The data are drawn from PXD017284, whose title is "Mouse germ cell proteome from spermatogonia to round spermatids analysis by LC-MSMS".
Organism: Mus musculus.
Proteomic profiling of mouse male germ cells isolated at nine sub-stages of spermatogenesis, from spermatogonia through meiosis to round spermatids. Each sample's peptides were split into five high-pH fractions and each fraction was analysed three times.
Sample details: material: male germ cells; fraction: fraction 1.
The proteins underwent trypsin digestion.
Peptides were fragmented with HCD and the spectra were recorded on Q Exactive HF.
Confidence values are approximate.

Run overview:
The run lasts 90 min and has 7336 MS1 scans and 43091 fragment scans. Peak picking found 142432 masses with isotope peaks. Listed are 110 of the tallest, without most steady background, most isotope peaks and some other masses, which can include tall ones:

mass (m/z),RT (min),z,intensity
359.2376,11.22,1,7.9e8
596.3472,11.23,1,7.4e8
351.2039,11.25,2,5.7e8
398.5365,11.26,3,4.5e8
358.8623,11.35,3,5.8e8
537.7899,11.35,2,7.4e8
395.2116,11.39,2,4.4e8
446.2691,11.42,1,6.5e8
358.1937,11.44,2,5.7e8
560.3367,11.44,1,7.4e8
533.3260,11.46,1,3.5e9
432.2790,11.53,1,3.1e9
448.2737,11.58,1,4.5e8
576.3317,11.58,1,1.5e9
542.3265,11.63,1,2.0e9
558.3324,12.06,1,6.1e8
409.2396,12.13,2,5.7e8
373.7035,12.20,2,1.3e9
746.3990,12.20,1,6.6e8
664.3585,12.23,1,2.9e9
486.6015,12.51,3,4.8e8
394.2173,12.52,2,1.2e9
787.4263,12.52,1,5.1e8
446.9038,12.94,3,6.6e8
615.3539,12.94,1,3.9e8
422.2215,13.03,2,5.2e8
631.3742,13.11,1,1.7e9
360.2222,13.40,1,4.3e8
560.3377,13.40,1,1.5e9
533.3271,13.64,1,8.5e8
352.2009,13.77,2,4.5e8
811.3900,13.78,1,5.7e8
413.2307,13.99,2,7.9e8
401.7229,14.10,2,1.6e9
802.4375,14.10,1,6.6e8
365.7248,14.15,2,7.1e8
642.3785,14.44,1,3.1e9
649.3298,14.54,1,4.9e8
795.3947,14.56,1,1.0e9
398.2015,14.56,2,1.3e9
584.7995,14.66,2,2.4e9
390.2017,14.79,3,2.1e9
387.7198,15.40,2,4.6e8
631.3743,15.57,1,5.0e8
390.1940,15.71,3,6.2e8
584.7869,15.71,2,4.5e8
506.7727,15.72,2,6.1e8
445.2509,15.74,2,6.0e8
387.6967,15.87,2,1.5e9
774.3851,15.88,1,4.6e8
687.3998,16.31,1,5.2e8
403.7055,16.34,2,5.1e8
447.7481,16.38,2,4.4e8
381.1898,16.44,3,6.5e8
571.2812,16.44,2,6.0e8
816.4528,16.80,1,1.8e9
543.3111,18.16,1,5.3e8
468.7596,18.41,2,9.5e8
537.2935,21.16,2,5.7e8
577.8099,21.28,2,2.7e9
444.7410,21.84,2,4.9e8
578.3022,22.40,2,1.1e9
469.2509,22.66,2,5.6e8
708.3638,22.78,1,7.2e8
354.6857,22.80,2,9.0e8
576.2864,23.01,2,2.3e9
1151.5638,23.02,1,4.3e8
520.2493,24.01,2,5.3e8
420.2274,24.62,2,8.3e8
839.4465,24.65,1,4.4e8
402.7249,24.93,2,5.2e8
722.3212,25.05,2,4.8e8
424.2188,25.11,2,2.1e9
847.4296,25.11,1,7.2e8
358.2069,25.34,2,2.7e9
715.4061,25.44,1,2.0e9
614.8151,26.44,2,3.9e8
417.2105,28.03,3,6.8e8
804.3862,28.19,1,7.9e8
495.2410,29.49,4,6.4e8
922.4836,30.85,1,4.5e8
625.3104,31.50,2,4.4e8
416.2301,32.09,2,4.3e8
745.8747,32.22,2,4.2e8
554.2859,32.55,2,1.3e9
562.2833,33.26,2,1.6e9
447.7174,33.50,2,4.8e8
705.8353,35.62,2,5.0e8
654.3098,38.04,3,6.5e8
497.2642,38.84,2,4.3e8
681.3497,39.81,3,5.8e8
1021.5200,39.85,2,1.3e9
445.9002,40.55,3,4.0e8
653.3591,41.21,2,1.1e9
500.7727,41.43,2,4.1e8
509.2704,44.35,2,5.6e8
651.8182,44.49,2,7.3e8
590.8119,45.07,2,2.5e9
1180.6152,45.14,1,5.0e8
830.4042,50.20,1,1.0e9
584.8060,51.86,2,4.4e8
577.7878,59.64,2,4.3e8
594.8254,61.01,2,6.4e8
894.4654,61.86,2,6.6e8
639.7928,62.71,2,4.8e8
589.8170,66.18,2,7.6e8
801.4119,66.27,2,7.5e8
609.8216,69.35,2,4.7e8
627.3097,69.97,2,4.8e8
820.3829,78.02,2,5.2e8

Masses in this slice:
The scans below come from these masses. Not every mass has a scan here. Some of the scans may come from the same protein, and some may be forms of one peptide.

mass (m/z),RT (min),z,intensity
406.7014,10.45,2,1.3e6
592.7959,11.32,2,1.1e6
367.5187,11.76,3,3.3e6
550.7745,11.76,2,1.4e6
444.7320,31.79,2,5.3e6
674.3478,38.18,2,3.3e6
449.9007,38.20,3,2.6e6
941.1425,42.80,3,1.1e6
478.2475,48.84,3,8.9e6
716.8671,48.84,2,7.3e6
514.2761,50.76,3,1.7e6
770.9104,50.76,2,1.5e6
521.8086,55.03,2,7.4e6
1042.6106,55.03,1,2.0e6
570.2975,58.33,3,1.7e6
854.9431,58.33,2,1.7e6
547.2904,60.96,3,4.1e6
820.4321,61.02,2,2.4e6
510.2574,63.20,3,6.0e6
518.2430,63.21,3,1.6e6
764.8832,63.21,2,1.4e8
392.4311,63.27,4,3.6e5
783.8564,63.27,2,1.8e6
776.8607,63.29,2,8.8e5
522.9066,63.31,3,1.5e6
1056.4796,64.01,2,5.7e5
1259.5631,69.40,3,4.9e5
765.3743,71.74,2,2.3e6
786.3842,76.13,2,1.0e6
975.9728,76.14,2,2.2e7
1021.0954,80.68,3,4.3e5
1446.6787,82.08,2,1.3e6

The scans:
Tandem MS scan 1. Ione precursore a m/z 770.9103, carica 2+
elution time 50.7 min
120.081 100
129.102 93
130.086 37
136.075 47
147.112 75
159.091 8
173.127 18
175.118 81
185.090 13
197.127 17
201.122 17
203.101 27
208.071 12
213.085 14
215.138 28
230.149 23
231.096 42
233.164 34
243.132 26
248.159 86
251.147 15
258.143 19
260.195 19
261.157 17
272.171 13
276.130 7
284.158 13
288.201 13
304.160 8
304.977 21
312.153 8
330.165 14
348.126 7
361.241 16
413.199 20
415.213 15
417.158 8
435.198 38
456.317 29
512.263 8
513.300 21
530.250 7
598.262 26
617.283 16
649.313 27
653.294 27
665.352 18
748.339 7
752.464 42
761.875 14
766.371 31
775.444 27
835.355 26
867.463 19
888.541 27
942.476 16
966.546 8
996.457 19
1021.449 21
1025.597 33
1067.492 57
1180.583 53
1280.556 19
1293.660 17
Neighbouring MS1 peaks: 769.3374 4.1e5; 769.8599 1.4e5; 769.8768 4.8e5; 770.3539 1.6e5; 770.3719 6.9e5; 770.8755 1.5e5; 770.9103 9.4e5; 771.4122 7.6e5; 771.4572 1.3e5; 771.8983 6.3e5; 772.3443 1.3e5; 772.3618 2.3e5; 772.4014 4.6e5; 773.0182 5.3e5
Peptide: TEEGVHITEALITK (99%)
Protein: Leucine-rich repeat-containing protein 46 (Lrrc46, Q9DAP0)
Fragment annotation: y1-18 at 129.102 | y2 at 248.159 | y1 at 147.112 | b10 at 1067.492 | b11 at 1180.583 | b2 at 231.096 | y1-17 at 130.086 | y9 at 1025.597 | b7 at 766.371 | y4-18 at 456.317 | y7 at 775.444 | a2 at 203.101 | y8 at 888.541 | b6 at 653.294 | y2-18 at 230.149 | y9^2 at 513.300 | b9 at 996.457 | b12 at 1293.660 | y3 at 361.241 | int(ITEA) at 415.213 | b2-18 at 213.085 | b4 at 417.158

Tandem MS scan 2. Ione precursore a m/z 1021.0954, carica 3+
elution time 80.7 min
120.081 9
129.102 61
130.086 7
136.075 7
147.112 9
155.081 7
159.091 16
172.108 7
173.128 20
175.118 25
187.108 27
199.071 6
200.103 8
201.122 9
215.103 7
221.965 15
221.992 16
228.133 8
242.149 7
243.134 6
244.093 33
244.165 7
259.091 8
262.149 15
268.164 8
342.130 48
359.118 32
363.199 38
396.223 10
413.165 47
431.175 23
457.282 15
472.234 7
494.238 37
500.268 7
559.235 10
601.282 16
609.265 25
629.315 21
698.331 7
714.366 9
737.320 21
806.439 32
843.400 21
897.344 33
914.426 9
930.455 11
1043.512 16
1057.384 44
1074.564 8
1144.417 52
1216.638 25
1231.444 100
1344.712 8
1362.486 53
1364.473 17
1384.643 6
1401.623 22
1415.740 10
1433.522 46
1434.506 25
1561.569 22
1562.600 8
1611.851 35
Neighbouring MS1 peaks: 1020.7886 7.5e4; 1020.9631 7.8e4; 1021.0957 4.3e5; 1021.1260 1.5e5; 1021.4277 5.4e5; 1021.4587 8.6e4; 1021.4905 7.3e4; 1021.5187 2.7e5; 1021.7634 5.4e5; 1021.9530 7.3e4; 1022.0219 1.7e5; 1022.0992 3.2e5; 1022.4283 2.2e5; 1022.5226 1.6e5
Peptide: DVKEELESINEDVQAMSSC[Carbamidomethyl]C[Carbamidomethyl]QDMTSR (99%)
Protein: Conserved oligomeric Golgi complex subunit 6 (Cog6, Q8R3I3)
Fragment annotation: y10 at 1231.444 | y11 at 1362.486 | y9 at 1144.417 | y12 at 1433.522 | y8 at 1057.384 | y3 at 363.199 | y4 at 494.238 | y7 at 897.344 | int(NE) at 244.093 | int(NED) at 359.118 | a2 at 187.108 | y5 at 609.265 | y1 at 175.118 | b12 at 1401.623 | y13 at 1561.569 | y6 at 737.320 | b7 at 843.400 | int(SI-28) at 173.128 | b9 at 1043.512 | b5 at 601.282 | y2 at 262.149 | b6 at 714.366 | int(SI) at 201.122 | int(IN) at 228.133 | int(QA) at 200.103 | int(EE) at 259.091 | b4 at 472.234 | b2 at 215.103 | int(KEEL) at 500.268 | int(QA-28) at 172.108 | int(EL) at 243.134

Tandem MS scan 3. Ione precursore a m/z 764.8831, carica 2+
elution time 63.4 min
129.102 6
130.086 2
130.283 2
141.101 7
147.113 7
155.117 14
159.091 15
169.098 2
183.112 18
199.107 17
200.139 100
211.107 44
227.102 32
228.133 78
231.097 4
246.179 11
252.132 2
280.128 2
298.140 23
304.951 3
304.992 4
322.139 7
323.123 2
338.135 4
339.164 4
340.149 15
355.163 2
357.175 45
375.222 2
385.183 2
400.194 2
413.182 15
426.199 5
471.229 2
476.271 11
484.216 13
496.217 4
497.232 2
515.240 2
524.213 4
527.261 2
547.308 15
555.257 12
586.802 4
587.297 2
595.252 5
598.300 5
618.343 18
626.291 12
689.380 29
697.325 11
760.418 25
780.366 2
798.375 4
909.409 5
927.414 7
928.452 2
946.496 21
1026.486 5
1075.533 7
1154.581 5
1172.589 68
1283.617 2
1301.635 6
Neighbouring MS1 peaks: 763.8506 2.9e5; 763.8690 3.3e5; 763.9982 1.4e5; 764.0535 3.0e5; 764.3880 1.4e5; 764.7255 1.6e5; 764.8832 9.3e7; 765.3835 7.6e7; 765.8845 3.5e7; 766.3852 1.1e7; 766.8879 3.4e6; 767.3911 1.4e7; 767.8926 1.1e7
Peptide: NLEPEWAAAATEVK (99%)
Protein: Protein disulfide-isomerase A6 (Pdia6, Q922R8)
Fragment annotation: a2 at 200.139 | b2 at 228.133 | y11 at 1172.589 | b3 at 357.175 | b2-17 at 211.107 | int(EP) at 227.102 | y7 at 689.380 | y8 at 760.418 | y9 at 946.496 | y6 at 618.343 | int(EP-28) at 199.107 | y5 at 547.308 | int(PEW) at 413.182 | b3-17 at 340.149 | imm(W) at 159.091 | int(PEWA) at 484.216 | int(PEWAAA) at 626.291 | int(PEWAA) at 555.257 | y2 at 246.179 | y4 at 476.271 | y10 at 1075.533 | y1 at 147.113 | y12 at 1301.635 | y1-18 at 129.102 | y11-18 at 1154.581 | b3-18 at 339.164 | y11^2 at 586.802 | int(TE) at 231.097 | y3 at 375.222 | int(WAAA) at 400.194 | y12-18 at 1283.617 | y1-17 at 130.086

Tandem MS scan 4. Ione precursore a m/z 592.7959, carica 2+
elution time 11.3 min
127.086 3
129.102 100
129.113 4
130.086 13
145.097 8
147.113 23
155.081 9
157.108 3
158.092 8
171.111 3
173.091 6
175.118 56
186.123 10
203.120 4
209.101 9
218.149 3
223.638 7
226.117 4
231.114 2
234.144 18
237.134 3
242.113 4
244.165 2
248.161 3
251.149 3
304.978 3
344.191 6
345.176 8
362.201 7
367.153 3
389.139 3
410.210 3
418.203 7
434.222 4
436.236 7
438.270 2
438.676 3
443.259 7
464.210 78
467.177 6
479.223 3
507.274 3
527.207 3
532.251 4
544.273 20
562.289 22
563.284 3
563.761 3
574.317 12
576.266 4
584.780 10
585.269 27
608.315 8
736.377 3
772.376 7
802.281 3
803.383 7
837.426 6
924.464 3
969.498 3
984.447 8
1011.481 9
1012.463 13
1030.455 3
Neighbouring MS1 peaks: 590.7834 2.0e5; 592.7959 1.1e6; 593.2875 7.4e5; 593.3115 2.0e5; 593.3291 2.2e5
Peptide: ATSSTQTASTTK isolated at M+1 (90%)
Protein: Leucine-rich repeat-containing protein 46 (Lrrc46, Q9DAP0)
Fragment annotation: y1-18 at 129.102 | y1 at 147.113 | y1-17 at 130.086 | b2-18 at 155.081 | y10 at 1011.481 | a2 at 145.097 | y6 at 608.315 | y4 at 436.236 | b2 at 173.091 | y8 at 837.426 | b3-18 at 242.113 | b6 at 576.266 | y9 at 924.464 | y5 at 507.274 | y2 at 248.161 | y8-18^2 at 410.210 | y7 at 736.377

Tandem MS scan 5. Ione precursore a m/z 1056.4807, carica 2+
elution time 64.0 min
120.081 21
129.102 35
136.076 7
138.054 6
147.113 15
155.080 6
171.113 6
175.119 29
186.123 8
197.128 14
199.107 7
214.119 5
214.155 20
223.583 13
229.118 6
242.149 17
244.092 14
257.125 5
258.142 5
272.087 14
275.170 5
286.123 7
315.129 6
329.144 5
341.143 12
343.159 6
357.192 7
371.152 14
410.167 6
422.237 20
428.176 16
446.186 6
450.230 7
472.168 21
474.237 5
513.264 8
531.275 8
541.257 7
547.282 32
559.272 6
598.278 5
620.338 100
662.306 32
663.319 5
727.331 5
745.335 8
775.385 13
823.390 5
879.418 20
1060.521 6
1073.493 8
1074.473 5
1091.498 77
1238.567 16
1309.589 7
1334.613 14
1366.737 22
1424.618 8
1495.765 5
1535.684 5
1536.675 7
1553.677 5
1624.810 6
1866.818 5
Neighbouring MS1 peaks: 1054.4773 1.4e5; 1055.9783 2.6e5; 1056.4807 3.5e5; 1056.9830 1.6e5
Peptide: unassigned

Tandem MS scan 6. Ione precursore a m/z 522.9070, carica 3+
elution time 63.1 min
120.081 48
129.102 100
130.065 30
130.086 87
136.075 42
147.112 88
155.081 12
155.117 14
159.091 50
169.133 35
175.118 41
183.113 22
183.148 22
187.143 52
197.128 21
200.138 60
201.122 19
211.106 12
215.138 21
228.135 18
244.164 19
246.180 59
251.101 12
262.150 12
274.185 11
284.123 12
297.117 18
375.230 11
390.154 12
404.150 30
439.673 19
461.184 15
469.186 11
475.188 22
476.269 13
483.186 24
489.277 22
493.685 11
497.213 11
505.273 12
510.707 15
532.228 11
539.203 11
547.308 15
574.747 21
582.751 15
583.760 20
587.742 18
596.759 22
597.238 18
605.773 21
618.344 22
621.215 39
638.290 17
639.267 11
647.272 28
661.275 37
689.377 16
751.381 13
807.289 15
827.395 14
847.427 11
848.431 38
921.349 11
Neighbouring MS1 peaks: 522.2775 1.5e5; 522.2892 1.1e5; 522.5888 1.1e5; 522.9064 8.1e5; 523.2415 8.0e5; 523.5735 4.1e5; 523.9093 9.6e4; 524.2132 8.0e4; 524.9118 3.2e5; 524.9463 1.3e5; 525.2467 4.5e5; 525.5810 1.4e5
Against scan 3, this peptide measures about 37.95 Da heavier. Shared peaks include scan 3's b2, y1, y2, y4, y5, y6 and y7. Shifted by that mass, divided by the ion's charge: that scan's y11^2 to 605.773.
Peptide: NLEPEWAAAATEVK, carrying a calcium ion in place of two protons (+37.947 Da) at an undetermined site (90%)
Protein: Protein disulfide-isomerase A6 (Pdia6, Q922R8)
Fragment annotation: y1-18 at 129.102 | y1 at 147.112 | y1-17 at 130.086 | a2 at 200.138 | y2 at 246.180 | imm(W) at 159.091 | b5 at 621.215 | y6 at 618.344 | y11-18^2 at 596.759 | y11^2 at 605.773 | b2 at 228.135 | y7 at 689.377 | y5 at 547.308 | b6 at 807.289 | y4 at 476.269 | b2-17 at 211.106

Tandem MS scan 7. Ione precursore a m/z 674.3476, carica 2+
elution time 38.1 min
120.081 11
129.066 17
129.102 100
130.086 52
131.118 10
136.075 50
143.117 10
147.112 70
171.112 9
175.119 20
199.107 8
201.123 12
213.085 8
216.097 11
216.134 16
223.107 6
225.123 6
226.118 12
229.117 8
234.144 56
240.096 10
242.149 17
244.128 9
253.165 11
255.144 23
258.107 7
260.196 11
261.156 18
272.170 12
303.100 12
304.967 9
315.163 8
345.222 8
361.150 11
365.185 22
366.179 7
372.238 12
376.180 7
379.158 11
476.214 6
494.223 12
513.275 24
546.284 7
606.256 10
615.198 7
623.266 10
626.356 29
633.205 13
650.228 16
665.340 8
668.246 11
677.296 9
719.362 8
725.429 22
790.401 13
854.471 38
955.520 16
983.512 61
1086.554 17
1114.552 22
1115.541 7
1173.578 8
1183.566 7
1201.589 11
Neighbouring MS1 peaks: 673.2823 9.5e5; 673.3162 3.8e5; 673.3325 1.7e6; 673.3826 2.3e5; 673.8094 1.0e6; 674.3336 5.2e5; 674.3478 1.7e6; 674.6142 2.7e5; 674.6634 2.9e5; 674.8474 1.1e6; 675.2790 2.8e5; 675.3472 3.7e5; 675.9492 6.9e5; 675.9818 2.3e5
Peptide: IRQDIVEEMSK (99%)
Protein: Terminal uridylyltransferase 4 (Tut4, B2RX14)
Fragment annotation: y1-18 at 129.102 | y1 at 147.112 | b8 at 983.512 | y2 at 234.144 | y1-17 at 130.086 | b7 at 854.471 | b5 at 626.356 | b4 at 513.275 | y3 at 365.185 | b9 at 1114.552 | b6 at 725.429 | a9 at 1086.554 | y2-18 at 216.134 | a8 at 955.520 | y4 at 494.223 | int(DI-28) at 201.123 | b10 at 1201.589 | b2-17 at 253.165 | y5 at 623.266 | int(DI) at 229.117 | prec-18^2 at 665.340 | b10-18 at 1183.566 | y4-18 at 476.214

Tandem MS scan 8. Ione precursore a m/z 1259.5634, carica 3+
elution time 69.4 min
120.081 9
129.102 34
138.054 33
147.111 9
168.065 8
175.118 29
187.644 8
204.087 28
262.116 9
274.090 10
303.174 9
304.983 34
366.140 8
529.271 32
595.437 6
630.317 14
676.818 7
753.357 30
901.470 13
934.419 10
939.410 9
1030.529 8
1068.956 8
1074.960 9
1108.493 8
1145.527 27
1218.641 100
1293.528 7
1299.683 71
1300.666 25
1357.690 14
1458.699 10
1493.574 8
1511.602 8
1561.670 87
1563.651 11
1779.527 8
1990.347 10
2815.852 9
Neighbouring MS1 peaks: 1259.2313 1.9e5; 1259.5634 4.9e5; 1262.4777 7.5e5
Peptide: MKSEESNKENSSEMDYLENATVIDESALTPEQR isolated at M+2 (55%) or MKSEESNKENSSEMDYLEN[Deamidated]ATVIDESALTPEQR isolated at M+1 (15%) or MKSEESNKEN[Deamidated]SSEMDYLENATVIDESALTPEQR isolated at M+1 (15%) or MKSEESN[Deamidated]KENSSEMDYLENATVIDESALTPEQR isolated at M+1 (5%)
The 1 Da shift has two readings: isotope or deamidation.
Protein: Terminal uridylyltransferase 4 (Tut4, B2RX14)
Fragment annotation, assuming the first: y4 at 529.271 | y1 at 175.118 | y10 at 1145.527 | y5 at 630.317 | y12 at 1357.690 | y8 at 901.470 | b8 at 934.419 | y2 at 303.174

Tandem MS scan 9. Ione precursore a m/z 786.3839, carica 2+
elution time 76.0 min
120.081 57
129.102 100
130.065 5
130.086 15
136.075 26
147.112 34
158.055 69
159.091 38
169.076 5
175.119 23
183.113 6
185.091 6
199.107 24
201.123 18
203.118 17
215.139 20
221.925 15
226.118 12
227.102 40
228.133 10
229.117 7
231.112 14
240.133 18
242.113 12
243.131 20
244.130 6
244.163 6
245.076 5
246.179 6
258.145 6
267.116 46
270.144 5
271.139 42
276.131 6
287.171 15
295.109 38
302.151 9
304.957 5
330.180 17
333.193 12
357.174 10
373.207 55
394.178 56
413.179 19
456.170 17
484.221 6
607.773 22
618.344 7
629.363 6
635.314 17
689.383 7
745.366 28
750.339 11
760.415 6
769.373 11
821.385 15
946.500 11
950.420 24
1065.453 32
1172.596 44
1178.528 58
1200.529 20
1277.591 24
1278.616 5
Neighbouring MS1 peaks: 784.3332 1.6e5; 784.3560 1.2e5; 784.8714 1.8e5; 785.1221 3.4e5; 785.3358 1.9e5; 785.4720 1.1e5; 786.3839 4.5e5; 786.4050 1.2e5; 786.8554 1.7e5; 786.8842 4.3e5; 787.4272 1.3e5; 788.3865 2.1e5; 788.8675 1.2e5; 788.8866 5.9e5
Compared with scan 3, the neutral mass is about 43.00 Da heavier. Shared peaks include scan 3's y1, y2, y6, y7, y8, y9 and y11. Shifted by that mass: scan 3's b2 to 271.139.
Peptide: [Carbamyl]-NLEPEWAAAATEVK (90%)
Protein: Protein disulfide-isomerase A6 (Pdia6, Q922R8)
Fragment annotation: y1-18 at 129.102 | b1 at 158.055 | y11 at 1172.596 | b2 at 271.139 | imm(W) at 159.091 | y1 at 147.112 | int(PEW) at 413.179 | y1-17 at 130.086 | int(AAT-18) at 226.118 | y9 at 946.500 | y6 at 618.344 | y7 at 689.383 | int(PEWA) at 484.221 | y8 at 760.415 | y2 at 246.179 | int(AAT) at 244.130

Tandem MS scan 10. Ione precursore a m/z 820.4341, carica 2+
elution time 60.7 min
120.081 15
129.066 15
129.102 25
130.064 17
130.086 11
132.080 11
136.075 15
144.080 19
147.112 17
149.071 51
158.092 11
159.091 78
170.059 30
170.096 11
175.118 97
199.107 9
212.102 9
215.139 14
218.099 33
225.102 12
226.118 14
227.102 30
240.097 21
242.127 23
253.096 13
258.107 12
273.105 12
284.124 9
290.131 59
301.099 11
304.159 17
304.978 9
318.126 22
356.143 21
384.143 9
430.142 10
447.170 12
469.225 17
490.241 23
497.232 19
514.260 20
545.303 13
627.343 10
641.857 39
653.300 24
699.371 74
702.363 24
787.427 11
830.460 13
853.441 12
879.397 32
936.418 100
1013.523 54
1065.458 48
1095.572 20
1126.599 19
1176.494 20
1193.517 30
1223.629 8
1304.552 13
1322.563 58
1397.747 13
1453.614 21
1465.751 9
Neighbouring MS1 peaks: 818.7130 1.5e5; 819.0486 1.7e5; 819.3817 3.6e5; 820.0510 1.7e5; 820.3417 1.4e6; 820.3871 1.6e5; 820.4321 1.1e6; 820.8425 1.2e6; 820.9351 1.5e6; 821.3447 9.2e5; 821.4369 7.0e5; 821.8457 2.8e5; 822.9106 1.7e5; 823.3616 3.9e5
Peptide: IEDRIPELEQLER (99%)
Protein: U3 small nucleolar RNA-associated protein 6 homolog (Utp6, Q8VCY6)
Fragment annotation: y1 at 175.118 | y11^2 at 699.371 | y8 at 1013.523 | y10^2 at 641.857 | b9 at 1095.572 | b4 at 514.260 | b4-17 at 497.232 | y9 at 1126.599 | int(PELE) at 469.225 | y2 at 304.159 | a2 at 215.139 | y11 at 1397.747 | y4 at 545.303 | b7 at 853.441 | y6 at 787.427 | y1-17 at 158.092 | b5 at 627.343 | b12 at 1465.751 | b10 at 1223.629
Apparently also in the isolation window: WMEQEGPEYWER, 2+, precursor 820.34. Ions: b2 at 318.126 | b3 at 447.170 | y3 at 490.241 | y4 at 653.300 | y6 at 879.397 | y7 at 936.418 | y8 at 1065.458 | y9 at 1193.517 | y10 at 1322.563

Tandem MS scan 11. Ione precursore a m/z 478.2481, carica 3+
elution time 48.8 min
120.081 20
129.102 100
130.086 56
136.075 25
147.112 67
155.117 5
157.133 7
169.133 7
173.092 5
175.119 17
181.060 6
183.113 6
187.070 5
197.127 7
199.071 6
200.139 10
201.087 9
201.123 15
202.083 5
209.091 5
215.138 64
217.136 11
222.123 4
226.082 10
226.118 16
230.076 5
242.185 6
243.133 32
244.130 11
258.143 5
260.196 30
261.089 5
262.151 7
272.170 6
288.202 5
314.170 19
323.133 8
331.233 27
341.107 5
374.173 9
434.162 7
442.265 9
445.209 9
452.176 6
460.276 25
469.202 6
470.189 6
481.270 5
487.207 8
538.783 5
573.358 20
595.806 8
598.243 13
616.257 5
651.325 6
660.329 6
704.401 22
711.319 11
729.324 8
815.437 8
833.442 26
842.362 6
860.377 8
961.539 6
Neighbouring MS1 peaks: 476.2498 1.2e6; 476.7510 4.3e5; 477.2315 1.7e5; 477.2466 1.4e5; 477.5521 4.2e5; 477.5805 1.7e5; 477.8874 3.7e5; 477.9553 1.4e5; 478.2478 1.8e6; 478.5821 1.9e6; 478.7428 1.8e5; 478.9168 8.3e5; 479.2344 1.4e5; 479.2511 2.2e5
Peptide: LENDKEMLEALK (99%)
Protein: Conserved oligomeric Golgi complex subunit 6 (Cog6, Q8R3I3)
Fragment annotation: y1-18 at 129.102 | y1 at 147.112 | a2 at 215.138 | y1-17 at 130.086 | b2 at 243.133 | y2 at 260.196 | y3 at 331.233 | y7 at 833.442 | y4 at 460.276 | y6 at 704.401 | y5 at 573.358 | int(LEA) at 314.170 | int(DK) at 244.130 | y4-18 at 442.265 | int(EA) at 201.087 | int(EML) at 374.173 | int(MLEA) at 445.209 | b7 at 860.377 | y10^2 at 595.806 | y7-18 at 815.437 | y2-18 at 242.185 | y11-18^2 at 651.325 | b7-18 at 842.362 | y8 at 961.539 | y11^2 at 660.329 | int(ND) at 230.076 | int(EM) at 261.089 | y9^2 at 538.783 | int(ND-28) at 202.083 | y8^2 at 481.270 | int(EA-28) at 173.092 | int(KE) at 258.143

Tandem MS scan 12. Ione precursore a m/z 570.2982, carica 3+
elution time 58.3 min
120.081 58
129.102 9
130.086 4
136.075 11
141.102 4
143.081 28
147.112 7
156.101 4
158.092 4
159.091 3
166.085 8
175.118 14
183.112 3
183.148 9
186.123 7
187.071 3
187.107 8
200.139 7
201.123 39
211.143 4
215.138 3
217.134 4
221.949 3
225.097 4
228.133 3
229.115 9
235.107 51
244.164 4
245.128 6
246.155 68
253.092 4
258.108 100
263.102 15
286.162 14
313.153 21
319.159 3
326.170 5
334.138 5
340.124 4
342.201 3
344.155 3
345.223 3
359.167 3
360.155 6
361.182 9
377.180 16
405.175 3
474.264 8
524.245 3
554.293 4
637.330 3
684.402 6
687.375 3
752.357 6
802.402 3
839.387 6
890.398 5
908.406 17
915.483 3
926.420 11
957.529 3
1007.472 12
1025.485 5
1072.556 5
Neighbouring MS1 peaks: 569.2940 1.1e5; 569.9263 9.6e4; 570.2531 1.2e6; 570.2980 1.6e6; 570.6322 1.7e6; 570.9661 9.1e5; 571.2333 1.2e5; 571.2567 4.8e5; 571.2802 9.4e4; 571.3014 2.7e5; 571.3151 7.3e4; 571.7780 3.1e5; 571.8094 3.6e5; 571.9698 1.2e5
Peptide: DILASHDSSVIPLDAR (99%)
Protein: a variant or close relative of Conserved oligomeric Golgi complex subunit 6 (Cog6, Q8R3I3)
Fragment annotation: y2 at 246.155 | a2 at 201.123 | b9-18 at 908.406 | y1 at 175.118 | y5^2 at 286.162 | b10-18 at 1007.472 | b9 at 926.420 | b2 at 229.115 | y3 at 361.182 | y4 at 474.264 | b8 at 839.387 | b7 at 752.357 | y6 at 684.402 | int(PLD) at 326.170 | y10 at 1072.556 | b10 at 1025.485 | y5-17 at 554.293 | y1-17 at 158.092 | int(SHD) at 340.124 | y9 at 957.529 | y3-17 at 344.155 | b3 at 342.201 | b6 at 637.330

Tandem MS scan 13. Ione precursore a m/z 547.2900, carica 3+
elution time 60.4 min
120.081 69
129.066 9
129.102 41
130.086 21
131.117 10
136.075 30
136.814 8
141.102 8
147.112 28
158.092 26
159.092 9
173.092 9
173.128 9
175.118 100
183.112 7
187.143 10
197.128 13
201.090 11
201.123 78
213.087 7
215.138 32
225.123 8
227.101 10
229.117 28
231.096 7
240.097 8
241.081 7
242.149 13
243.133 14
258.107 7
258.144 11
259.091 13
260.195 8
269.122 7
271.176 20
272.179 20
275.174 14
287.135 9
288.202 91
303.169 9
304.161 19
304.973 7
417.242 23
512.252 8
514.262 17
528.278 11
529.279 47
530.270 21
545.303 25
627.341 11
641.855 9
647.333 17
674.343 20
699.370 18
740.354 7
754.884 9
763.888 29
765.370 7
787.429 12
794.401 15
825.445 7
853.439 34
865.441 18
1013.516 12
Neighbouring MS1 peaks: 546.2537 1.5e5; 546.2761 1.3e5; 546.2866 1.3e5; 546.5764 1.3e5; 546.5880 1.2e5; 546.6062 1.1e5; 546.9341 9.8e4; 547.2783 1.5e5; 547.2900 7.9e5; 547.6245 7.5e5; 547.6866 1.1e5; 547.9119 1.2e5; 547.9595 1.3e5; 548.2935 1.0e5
Same neutral mass as scan 10, at another charge and at about the same time. Recurring here: that scan's b7, y1, y2, y4, y6, y8, y10^2 and y11^2.
Peptide: IEDRIPELEQLER (99%)
Protein: U3 small nucleolar RNA-associated protein 6 homolog (Utp6, Q8VCY6)
Fragment annotation: y1 at 175.118 | b7 at 853.439 | a2 at 215.138 | y12^2 at 763.888 | y1-17 at 158.092 | y4 at 545.303 | y3 at 417.242 | y5 at 674.343 | y2 at 304.161 | y11^2 at 699.370 | b4 at 514.262 | b2 at 243.133 | y8 at 1013.516 | y6 at 787.429 | y4-17 at 528.278 | b5 at 627.341 | y10^2 at 641.855 | y12-18^2 at 754.884 | y2-17 at 287.135 | b2-18 at 225.123 | a7 at 825.445

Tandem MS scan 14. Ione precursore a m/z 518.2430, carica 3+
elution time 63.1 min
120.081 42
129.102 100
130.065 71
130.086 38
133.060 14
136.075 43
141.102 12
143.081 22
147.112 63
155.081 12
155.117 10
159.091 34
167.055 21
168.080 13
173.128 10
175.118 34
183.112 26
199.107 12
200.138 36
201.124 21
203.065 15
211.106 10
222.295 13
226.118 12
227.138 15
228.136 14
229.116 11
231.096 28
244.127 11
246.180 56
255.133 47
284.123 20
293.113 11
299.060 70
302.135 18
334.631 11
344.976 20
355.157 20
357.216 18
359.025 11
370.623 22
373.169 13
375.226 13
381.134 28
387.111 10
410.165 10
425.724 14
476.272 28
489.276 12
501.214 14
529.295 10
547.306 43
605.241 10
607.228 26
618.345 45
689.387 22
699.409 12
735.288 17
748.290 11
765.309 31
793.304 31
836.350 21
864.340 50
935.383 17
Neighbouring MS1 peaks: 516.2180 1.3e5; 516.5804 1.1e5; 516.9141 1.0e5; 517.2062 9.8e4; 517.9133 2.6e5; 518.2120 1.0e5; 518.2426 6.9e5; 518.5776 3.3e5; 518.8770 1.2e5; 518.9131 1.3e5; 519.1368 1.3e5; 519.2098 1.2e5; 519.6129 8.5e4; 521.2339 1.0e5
Compared with scan 3, this peptide measures about 23.96 Da heavier. Recurring here: that scan's b2, y1, y2, y3, y4, y5, y6 and y7. Moved by the same mass: that scan's b3 to 381.134.
Peptide: NLEPEWAAAATEVK, carrying an aluminium ion in place of three protons (+23.958 Da) at an undetermined site (90%)
Protein: Protein disulfide-isomerase A6 (Pdia6, Q922R8)
Fragment annotation: y1-18 at 129.102 | y1 at 147.112 | y2 at 246.180 | b7 at 864.340 | y6 at 618.345 | y5 at 547.306 | y1-17 at 130.086 | a2 at 200.138 | imm(W) at 159.091 | a6 at 765.309 | b6 at 793.304 | y4 at 476.272 | b3 at 381.134 | b5 at 607.228 | y7 at 689.387 | a7 at 836.350 | int(ATE-18) at 284.123 | y3-18 at 357.216 | int(ATE) at 302.135 | b8 at 935.383 | b2 at 228.136 | int(AATE) at 373.169 | y3 at 375.226 | int(AAT-18) at 226.118 | int(AAT) at 244.127 | b2-17 at 211.106 | y5-18 at 529.295

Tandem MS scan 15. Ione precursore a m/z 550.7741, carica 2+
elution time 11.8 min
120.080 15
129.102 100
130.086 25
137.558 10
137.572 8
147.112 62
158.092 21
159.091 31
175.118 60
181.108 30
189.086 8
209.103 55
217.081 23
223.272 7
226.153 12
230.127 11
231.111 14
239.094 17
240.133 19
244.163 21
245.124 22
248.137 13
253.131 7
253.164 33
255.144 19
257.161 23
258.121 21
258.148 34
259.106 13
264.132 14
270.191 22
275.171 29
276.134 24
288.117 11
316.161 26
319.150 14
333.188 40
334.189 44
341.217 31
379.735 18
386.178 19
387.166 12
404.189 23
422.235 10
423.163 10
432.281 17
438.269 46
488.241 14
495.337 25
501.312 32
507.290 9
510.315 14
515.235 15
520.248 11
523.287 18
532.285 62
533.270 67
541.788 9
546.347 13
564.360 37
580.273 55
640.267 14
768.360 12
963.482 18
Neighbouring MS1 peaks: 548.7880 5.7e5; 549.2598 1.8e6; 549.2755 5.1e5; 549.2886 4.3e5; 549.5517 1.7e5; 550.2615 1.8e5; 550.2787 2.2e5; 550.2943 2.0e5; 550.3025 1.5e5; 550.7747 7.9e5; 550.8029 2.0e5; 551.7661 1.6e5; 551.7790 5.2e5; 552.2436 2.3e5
Peptide: HAQTSDKWK (99%)
Protein: Nucleolar complex protein 4 homolog (Noc4l, Q8BHY2)
Fragment annotation: y1-18 at 129.102 | y1 at 147.112 | b2 at 209.103 | y2 at 333.188 | imm(W) at 159.091 | a2 at 181.108 | y2-17 at 316.161 | y1-17 at 130.086 | y8 at 963.482 | b6 at 640.267 | b3-18 at 319.150 | b7 at 768.360

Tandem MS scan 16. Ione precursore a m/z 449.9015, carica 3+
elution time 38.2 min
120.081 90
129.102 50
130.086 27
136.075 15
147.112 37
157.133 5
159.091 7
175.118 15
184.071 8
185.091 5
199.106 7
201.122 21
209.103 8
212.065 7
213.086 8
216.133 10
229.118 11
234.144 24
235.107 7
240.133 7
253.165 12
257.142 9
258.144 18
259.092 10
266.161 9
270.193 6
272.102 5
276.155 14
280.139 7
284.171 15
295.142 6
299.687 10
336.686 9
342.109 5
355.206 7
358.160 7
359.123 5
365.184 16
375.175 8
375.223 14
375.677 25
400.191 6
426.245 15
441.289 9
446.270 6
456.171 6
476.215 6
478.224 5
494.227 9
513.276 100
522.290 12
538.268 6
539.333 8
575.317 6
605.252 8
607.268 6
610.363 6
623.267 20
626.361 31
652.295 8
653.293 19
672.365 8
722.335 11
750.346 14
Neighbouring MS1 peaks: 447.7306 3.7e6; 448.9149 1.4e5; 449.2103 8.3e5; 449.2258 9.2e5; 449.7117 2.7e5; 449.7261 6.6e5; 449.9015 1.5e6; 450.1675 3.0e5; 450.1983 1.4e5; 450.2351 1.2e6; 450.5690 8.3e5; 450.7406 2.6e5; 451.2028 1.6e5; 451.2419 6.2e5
The same neutral mass as scan 7, in a different charge state and at about the same time. The peaks in common include scan 7's b4, b5, y1, y2, y3, y4 and y5.
Peptide: IRQDIVEEMSK (99%)
Protein: Terminal uridylyltransferase 4 (Tut4, B2RX14)
Fragment annotation: b4 at 513.276 | y1-18 at 129.102 | y1 at 147.112 | b5 at 626.361 | y1-17 at 130.086 | y2 at 234.144 | y5 at 623.267 | y3 at 365.184 | b2-17 at 253.165 | y6 at 722.335 | y2-18 at 216.133 | b4^2 at 257.142 | y4 at 494.227 | int(VEE) at 358.160 | b2 at 270.193 | int(RQD) at 400.191 | y4-18 at 476.215

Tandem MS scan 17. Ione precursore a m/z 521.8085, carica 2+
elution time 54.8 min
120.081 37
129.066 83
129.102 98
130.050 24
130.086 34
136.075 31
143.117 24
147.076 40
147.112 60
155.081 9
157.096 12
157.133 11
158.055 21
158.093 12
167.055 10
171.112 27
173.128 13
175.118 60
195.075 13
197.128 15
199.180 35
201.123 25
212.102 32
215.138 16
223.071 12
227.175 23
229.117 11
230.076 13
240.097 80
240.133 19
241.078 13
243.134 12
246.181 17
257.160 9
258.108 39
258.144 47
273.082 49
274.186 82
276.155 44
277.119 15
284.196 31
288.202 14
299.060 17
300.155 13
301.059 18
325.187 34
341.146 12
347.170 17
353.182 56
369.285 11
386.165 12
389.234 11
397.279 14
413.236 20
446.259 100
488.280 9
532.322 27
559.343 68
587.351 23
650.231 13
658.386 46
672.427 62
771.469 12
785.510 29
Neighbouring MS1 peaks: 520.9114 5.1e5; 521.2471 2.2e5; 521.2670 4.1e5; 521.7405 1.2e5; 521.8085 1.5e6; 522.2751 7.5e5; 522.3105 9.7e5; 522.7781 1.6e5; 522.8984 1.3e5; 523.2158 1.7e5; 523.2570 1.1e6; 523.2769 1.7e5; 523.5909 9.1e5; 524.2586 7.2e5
Peptide: EQILIGLEK (99%)
Protein: Terminal uridylyltransferase 4 (Tut4, B2RX14)
Fragment annotation: y4 at 446.259 | y1-18 at 129.102 | b2-18 at 240.097 | y5 at 559.343 | y6 at 672.427 | y1 at 147.112 | b3-18 at 353.182 | y2-18 at 258.144 | y2 at 276.155 | b2 at 258.108 | y1-17 at 130.086 | int(LIG) at 284.196 | y7 at 785.510 | int(IGLE) at 413.236 | int(ILIG) at 397.279 | int(GLE) at 300.155 | b2-17 at 241.078 | y3 at 389.234

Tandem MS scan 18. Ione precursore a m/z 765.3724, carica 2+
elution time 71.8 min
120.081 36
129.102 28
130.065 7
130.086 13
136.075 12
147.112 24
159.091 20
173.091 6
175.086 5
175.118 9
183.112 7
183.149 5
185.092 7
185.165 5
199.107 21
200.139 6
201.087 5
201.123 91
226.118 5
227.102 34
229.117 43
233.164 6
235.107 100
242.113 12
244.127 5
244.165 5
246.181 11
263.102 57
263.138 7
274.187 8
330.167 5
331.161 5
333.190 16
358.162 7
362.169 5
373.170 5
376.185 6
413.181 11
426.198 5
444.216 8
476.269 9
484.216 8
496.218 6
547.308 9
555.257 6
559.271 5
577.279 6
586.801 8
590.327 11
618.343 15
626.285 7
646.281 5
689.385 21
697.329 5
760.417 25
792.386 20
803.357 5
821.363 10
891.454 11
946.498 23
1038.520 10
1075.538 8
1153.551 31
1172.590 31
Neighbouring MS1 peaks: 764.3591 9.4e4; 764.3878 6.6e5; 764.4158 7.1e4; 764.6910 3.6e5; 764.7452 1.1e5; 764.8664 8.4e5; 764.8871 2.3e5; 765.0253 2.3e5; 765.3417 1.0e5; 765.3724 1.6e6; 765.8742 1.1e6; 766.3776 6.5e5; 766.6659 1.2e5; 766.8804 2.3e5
Compared with scan 3, this peptide measures about 0.98 Da heavier. The peaks in common include scan 3's y5, y6, y7, y8, y9, y10, y11 and y11^2. Moved by the same mass: scan 3's b2 to 229.117, b3 to 358.162.
Peptide: N[Deamidated]LEPEWAAAATEVK (98%)
Protein: Protein disulfide-isomerase A6 (Pdia6, Q922R8)
Fragment annotation: a2 at 201.123 | b2 at 229.117 | y11 at 1172.590 | y1-18 at 129.102 | y8 at 760.417 | y1 at 147.112 | y9 at 946.498 | y7 at 689.385 | imm(W) at 159.091 | y6 at 618.343 | y1-17 at 130.086 | int(PEW) at 413.181 | y2 at 246.181 | y5 at 547.308 | y4 at 476.269 | y11^2 at 586.801 | y10 at 1075.538 | int(PEWA) at 484.216 | b3 at 358.162 | int(PEWAA) at 555.257 | a3 at 330.167 | int(AAT) at 244.127 | int(AAT-18) at 226.118 | int(AATE) at 373.170

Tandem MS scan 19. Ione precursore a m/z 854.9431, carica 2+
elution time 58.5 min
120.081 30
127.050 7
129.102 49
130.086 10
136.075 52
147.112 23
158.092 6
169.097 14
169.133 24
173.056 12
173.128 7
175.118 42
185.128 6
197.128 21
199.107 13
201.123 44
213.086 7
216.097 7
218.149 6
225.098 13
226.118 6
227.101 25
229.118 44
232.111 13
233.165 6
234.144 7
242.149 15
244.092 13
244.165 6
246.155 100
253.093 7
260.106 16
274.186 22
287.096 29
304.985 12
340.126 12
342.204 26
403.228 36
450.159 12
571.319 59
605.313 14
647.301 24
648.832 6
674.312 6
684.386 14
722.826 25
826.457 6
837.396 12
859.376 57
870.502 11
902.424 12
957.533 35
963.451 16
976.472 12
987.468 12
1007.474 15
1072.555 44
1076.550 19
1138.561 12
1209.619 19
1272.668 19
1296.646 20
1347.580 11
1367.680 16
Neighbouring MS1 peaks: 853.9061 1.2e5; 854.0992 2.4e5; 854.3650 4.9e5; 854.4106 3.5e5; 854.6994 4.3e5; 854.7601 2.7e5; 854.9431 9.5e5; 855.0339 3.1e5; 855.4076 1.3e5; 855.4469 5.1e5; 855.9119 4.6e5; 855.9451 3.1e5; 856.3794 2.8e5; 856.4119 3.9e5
Same neutral mass as scan 12, at another charge and at about the same time. Shared peaks include that scan's b2, b3, y1, y2, y9 and y10.
Peptide: DILASHDSSVIPLDAR (99%)
Protein: a variant or close relative of Conserved oligomeric Golgi complex subunit 6 (Cog6, Q8R3I3)
Fragment annotation: y2 at 246.155 | y5 at 571.319 | a2 at 201.123 | y10 at 1072.555 | b2 at 229.118 | y1 at 175.118 | y9 at 957.533 | b3 at 342.204 | y12 at 1296.646 | y11 at 1209.619 | y13 at 1367.680 | b10-18 at 1007.474 | y11^2 at 605.313 | b11 at 1138.561 | int(SHD) at 340.126 | y8 at 870.502 | y12^2 at 648.832 | y1-17 at 158.092

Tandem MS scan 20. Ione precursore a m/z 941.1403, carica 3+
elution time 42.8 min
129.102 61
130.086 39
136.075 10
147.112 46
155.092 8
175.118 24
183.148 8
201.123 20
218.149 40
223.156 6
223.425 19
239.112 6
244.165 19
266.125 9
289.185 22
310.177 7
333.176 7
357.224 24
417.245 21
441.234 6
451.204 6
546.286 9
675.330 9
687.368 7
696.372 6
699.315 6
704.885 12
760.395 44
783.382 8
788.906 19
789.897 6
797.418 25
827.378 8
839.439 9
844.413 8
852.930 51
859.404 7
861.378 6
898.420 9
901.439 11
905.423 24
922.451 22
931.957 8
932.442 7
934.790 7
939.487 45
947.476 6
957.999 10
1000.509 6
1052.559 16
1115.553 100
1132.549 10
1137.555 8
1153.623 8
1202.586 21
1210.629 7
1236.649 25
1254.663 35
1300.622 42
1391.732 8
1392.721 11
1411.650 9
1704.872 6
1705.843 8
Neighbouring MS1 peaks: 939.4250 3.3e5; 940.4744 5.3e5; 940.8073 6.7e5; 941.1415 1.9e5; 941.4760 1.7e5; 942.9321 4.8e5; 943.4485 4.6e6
Peptide: VTRPQELDLTTHQGQPITEEEQAAK isolated at M+2 (99%)
Protein: Ras association (RalGDS/AF-6) and pleckstrin homology domains 1 (Raph1, F2Z3U3)
Fragment annotation: y10 at 1115.553 | y1-18 at 129.102 | b15^2 at 852.930 | y1 at 147.112 | b8 at 939.487 | b13^2 at 760.395 | y12 at 1300.622 | y2 at 218.149 | y1-17 at 130.086 | b11 at 1254.663 | b11-18 at 1236.649 | y8 at 905.423 | b3 at 357.224 | b8-17 at 922.451 | y3 at 289.185 | y4 at 417.245 | b2 at 201.123 | b14^2 at 788.906 | b9 at 1052.559 | b17^2 at 957.999 | y6 at 675.330 | y13-17 at 1411.650 | int(HQ) at 266.125 | y5 at 546.286 | b12 at 1391.732 | y17-18^2 at 931.957 | y14^2 at 783.382 | b15-17^2 at 844.413 | b10 at 1153.623 | b20^2 at 1137.555 | b12-18^2 at 687.368 | y17-17^2 at 932.442 | prec-17^3 at 934.790 | b15 at 1704.872 | int(HQGQ) at 451.204 | b12^2 at 696.372 | int(PITE) at 441.234 | int(PITEEE) at 699.315 | int(TH) at 239.112 | y9-18 at 1000.509

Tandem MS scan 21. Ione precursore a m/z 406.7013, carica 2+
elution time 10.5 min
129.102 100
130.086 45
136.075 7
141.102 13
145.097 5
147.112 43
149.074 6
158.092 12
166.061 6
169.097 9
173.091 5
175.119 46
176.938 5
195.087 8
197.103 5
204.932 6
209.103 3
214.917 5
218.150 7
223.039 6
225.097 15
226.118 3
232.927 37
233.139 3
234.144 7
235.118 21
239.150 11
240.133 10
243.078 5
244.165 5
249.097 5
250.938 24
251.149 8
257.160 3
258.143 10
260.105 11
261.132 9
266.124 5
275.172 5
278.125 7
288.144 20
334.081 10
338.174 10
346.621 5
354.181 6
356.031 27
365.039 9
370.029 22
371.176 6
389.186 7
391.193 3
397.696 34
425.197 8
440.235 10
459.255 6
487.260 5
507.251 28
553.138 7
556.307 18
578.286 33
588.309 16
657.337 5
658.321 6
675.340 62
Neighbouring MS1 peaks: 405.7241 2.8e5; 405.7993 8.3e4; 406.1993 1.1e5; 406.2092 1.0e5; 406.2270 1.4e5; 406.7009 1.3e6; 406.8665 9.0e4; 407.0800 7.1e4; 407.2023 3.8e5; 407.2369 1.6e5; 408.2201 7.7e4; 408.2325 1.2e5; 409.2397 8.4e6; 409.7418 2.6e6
Peptide: HPASASSR (98%)
Protein: Nucleolar complex protein 4 homolog (Noc4l, Q8BHY2)
Fragment annotation: y7 at 675.340 | y1 at 175.119 | prec-18^2 at 397.696 | y6 at 578.286 | y5 at 507.251 | b2 at 235.118 | b3-18 at 288.144 | y1-17 at 158.092 | y7^2 at 338.174

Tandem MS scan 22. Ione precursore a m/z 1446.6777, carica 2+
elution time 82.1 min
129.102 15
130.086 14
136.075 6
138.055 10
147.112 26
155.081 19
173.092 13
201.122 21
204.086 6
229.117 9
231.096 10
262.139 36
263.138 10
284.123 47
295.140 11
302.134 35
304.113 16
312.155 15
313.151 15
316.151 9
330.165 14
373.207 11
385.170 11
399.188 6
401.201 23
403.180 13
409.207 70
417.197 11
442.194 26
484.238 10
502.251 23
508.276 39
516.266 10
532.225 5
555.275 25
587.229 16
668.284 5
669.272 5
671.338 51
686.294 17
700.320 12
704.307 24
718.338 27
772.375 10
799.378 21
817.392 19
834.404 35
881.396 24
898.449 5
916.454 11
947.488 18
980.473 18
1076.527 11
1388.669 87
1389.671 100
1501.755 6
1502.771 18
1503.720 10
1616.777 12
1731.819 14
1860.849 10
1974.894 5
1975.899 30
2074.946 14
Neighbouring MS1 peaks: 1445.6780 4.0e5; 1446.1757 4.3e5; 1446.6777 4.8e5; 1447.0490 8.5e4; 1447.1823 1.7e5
Peptide: ATEVTSDLVDEDN[Deamidated]LPSQELYYVFDK isolated at M+1 (90%)
Protein: Terminal uridylyltransferase 4 (Tut4, B2RX14)
Fragment annotation: y11 M+1 at 1389.671 | y11 at 1388.669 | y3 at 409.207 | y5 at 671.338 | b3-18 at 284.123 | y4 at 508.276 | y2 at 262.139 | b3 at 302.134 | y6 at 834.404 | int(PSQELY) at 718.338 | int(PSQE) at 442.194 | y1 at 147.112 | int(PSQEL) at 555.275 | b7 at 704.307 | b4 at 401.201 | b5 at 502.251 | int(VT) at 201.122 | b8-18 at 799.378 | b2-18 at 155.081 | b8 at 817.392 | y12 M+1 at 1502.771 | y7 at 947.488 | b7-18 at 686.294 | int(TSD) at 304.113 | int(TEV-18) at 312.155 | y1-18 at 129.102 | int(PSQ) at 313.151 | int(TEV) at 330.165 | y1-17 at 130.086 | y14 at 1731.819 | y17 at 2074.946 | b2 at 173.092 | int(VTSD) at 403.180 | y13 at 1616.777 | a4 at 373.207 | b9 at 916.454 | y8 at 1076.527 | int(PSQ-18) at 295.140 | int(EVTS) at 417.197 | b5-18 at 484.238 | y15 at 1860.849 | int(YV) at 263.138 | int(TE) at 231.096 | int(EV) at 229.117 | int(SDL) at 316.151 | imm(Y) at 136.075 | y12 at 1501.755 | b9-18 at 898.449

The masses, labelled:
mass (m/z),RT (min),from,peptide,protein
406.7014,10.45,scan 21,HPASASSR,Noc4l
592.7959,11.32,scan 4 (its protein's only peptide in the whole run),ATSSTQTASTTK isolated at M+1,Lrrc46 (rests on one peptide)
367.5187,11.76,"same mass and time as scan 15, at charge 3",HAQTSDKWK,Noc4l
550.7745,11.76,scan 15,HAQTSDKWK,Noc4l
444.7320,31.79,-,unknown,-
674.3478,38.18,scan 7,IRQDIVEEMSK,Tut4
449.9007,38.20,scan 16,IRQDIVEEMSK,Tut4
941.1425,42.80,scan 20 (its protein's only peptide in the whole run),VTRPQELDLTTHQGQPITEEEQAAK isolated at M+2,Raph1 (rests on one peptide)
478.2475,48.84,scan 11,LENDKEMLEALK,Cog6
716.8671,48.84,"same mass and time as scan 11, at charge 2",LENDKEMLEALK,Cog6
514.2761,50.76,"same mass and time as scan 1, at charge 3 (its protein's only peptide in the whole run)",TEEGVHITEALITK,Lrrc46 (rests on one peptide)
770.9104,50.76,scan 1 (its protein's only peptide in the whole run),TEEGVHITEALITK,Lrrc46 (rests on one peptide)
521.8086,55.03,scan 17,EQILIGLEK,Tut4
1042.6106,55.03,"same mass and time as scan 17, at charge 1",EQILIGLEK,Tut4
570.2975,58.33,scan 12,DILASHDSSVIPLDAR,a variant or close relative of Cog6
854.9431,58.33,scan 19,DILASHDSSVIPLDAR,a variant or close relative of Cog6
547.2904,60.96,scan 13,IEDRIPELEQLER,Utp6
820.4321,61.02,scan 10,IEDRIPELEQLER,Utp6
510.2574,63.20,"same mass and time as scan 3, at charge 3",NLEPEWAAAATEVK,Pdia6
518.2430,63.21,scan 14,NLEPEWAAAATEVK with an aluminium ion in place of three protons (+23.958 Da) (unlocalised),Pdia6
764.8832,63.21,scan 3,NLEPEWAAAATEVK,Pdia6
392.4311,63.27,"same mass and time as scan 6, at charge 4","NLEPEWAAAATEVK plus a calcium ion in place of two protons (+37.947 Da), site not determined",Pdia6
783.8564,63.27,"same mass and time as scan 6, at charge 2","NLEPEWAAAATEVK and a calcium ion in place of two protons (+37.947 Da), position not fixed by the fragments",Pdia6
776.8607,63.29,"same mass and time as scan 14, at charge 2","NLEPEWAAAATEVK plus an aluminium ion in place of three protons (+23.958 Da), site not determined",Pdia6
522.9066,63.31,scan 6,"NLEPEWAAAATEVK, carrying a calcium ion in place of two protons (+37.947 Da) at an undetermined site",Pdia6
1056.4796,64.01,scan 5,unknown,-
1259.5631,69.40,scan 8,MKSEESNKENSSEMDYLENATVIDESALTPEQR isolated at M+2 (uncertain),Tut4
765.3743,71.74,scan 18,N[Deamidated]LEPEWAAAATEVK,Pdia6
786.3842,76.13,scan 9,[Carbamyl]-NLEPEWAAAATEVK,Pdia6
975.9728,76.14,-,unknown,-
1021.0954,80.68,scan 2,DVKEELESINEDVQAMSSC[Carbamidomethyl]C[Carbamidomethyl]QDMTSR,Cog6
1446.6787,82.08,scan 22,ATEVTSDLVDEDN[Deamidated]LPSQELYYVFDK isolated at M+1,Tut4

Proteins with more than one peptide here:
- Scans 1 and 4: 2 peptides of Leucine-rich repeat-containing protein 46 (Lrrc46, Q9DAP0). These scans cover residues 15-28 and 269-280 of its 323 residues.
- Scans 2, 11, 12 and 19: 3 peptides of Conserved oligomeric Golgi complex subunit 6 (Cog6, Q8R3I3) or of its close relatives.
- Scans 7, 8, 16, 17 and 22: 4 peptides of Terminal uridylyltransferase 4 (Tut4, B2RX14). These scans cover residues 262-294, 395-405, 895-919 and 990-998 of its 1644 residues.
- Scans 15 and 21: 2 peptides of Nucleolar complex protein 4 homolog (Noc4l, Q8BHY2). These scans cover residues 4-11 and 233-241 of its 516 residues.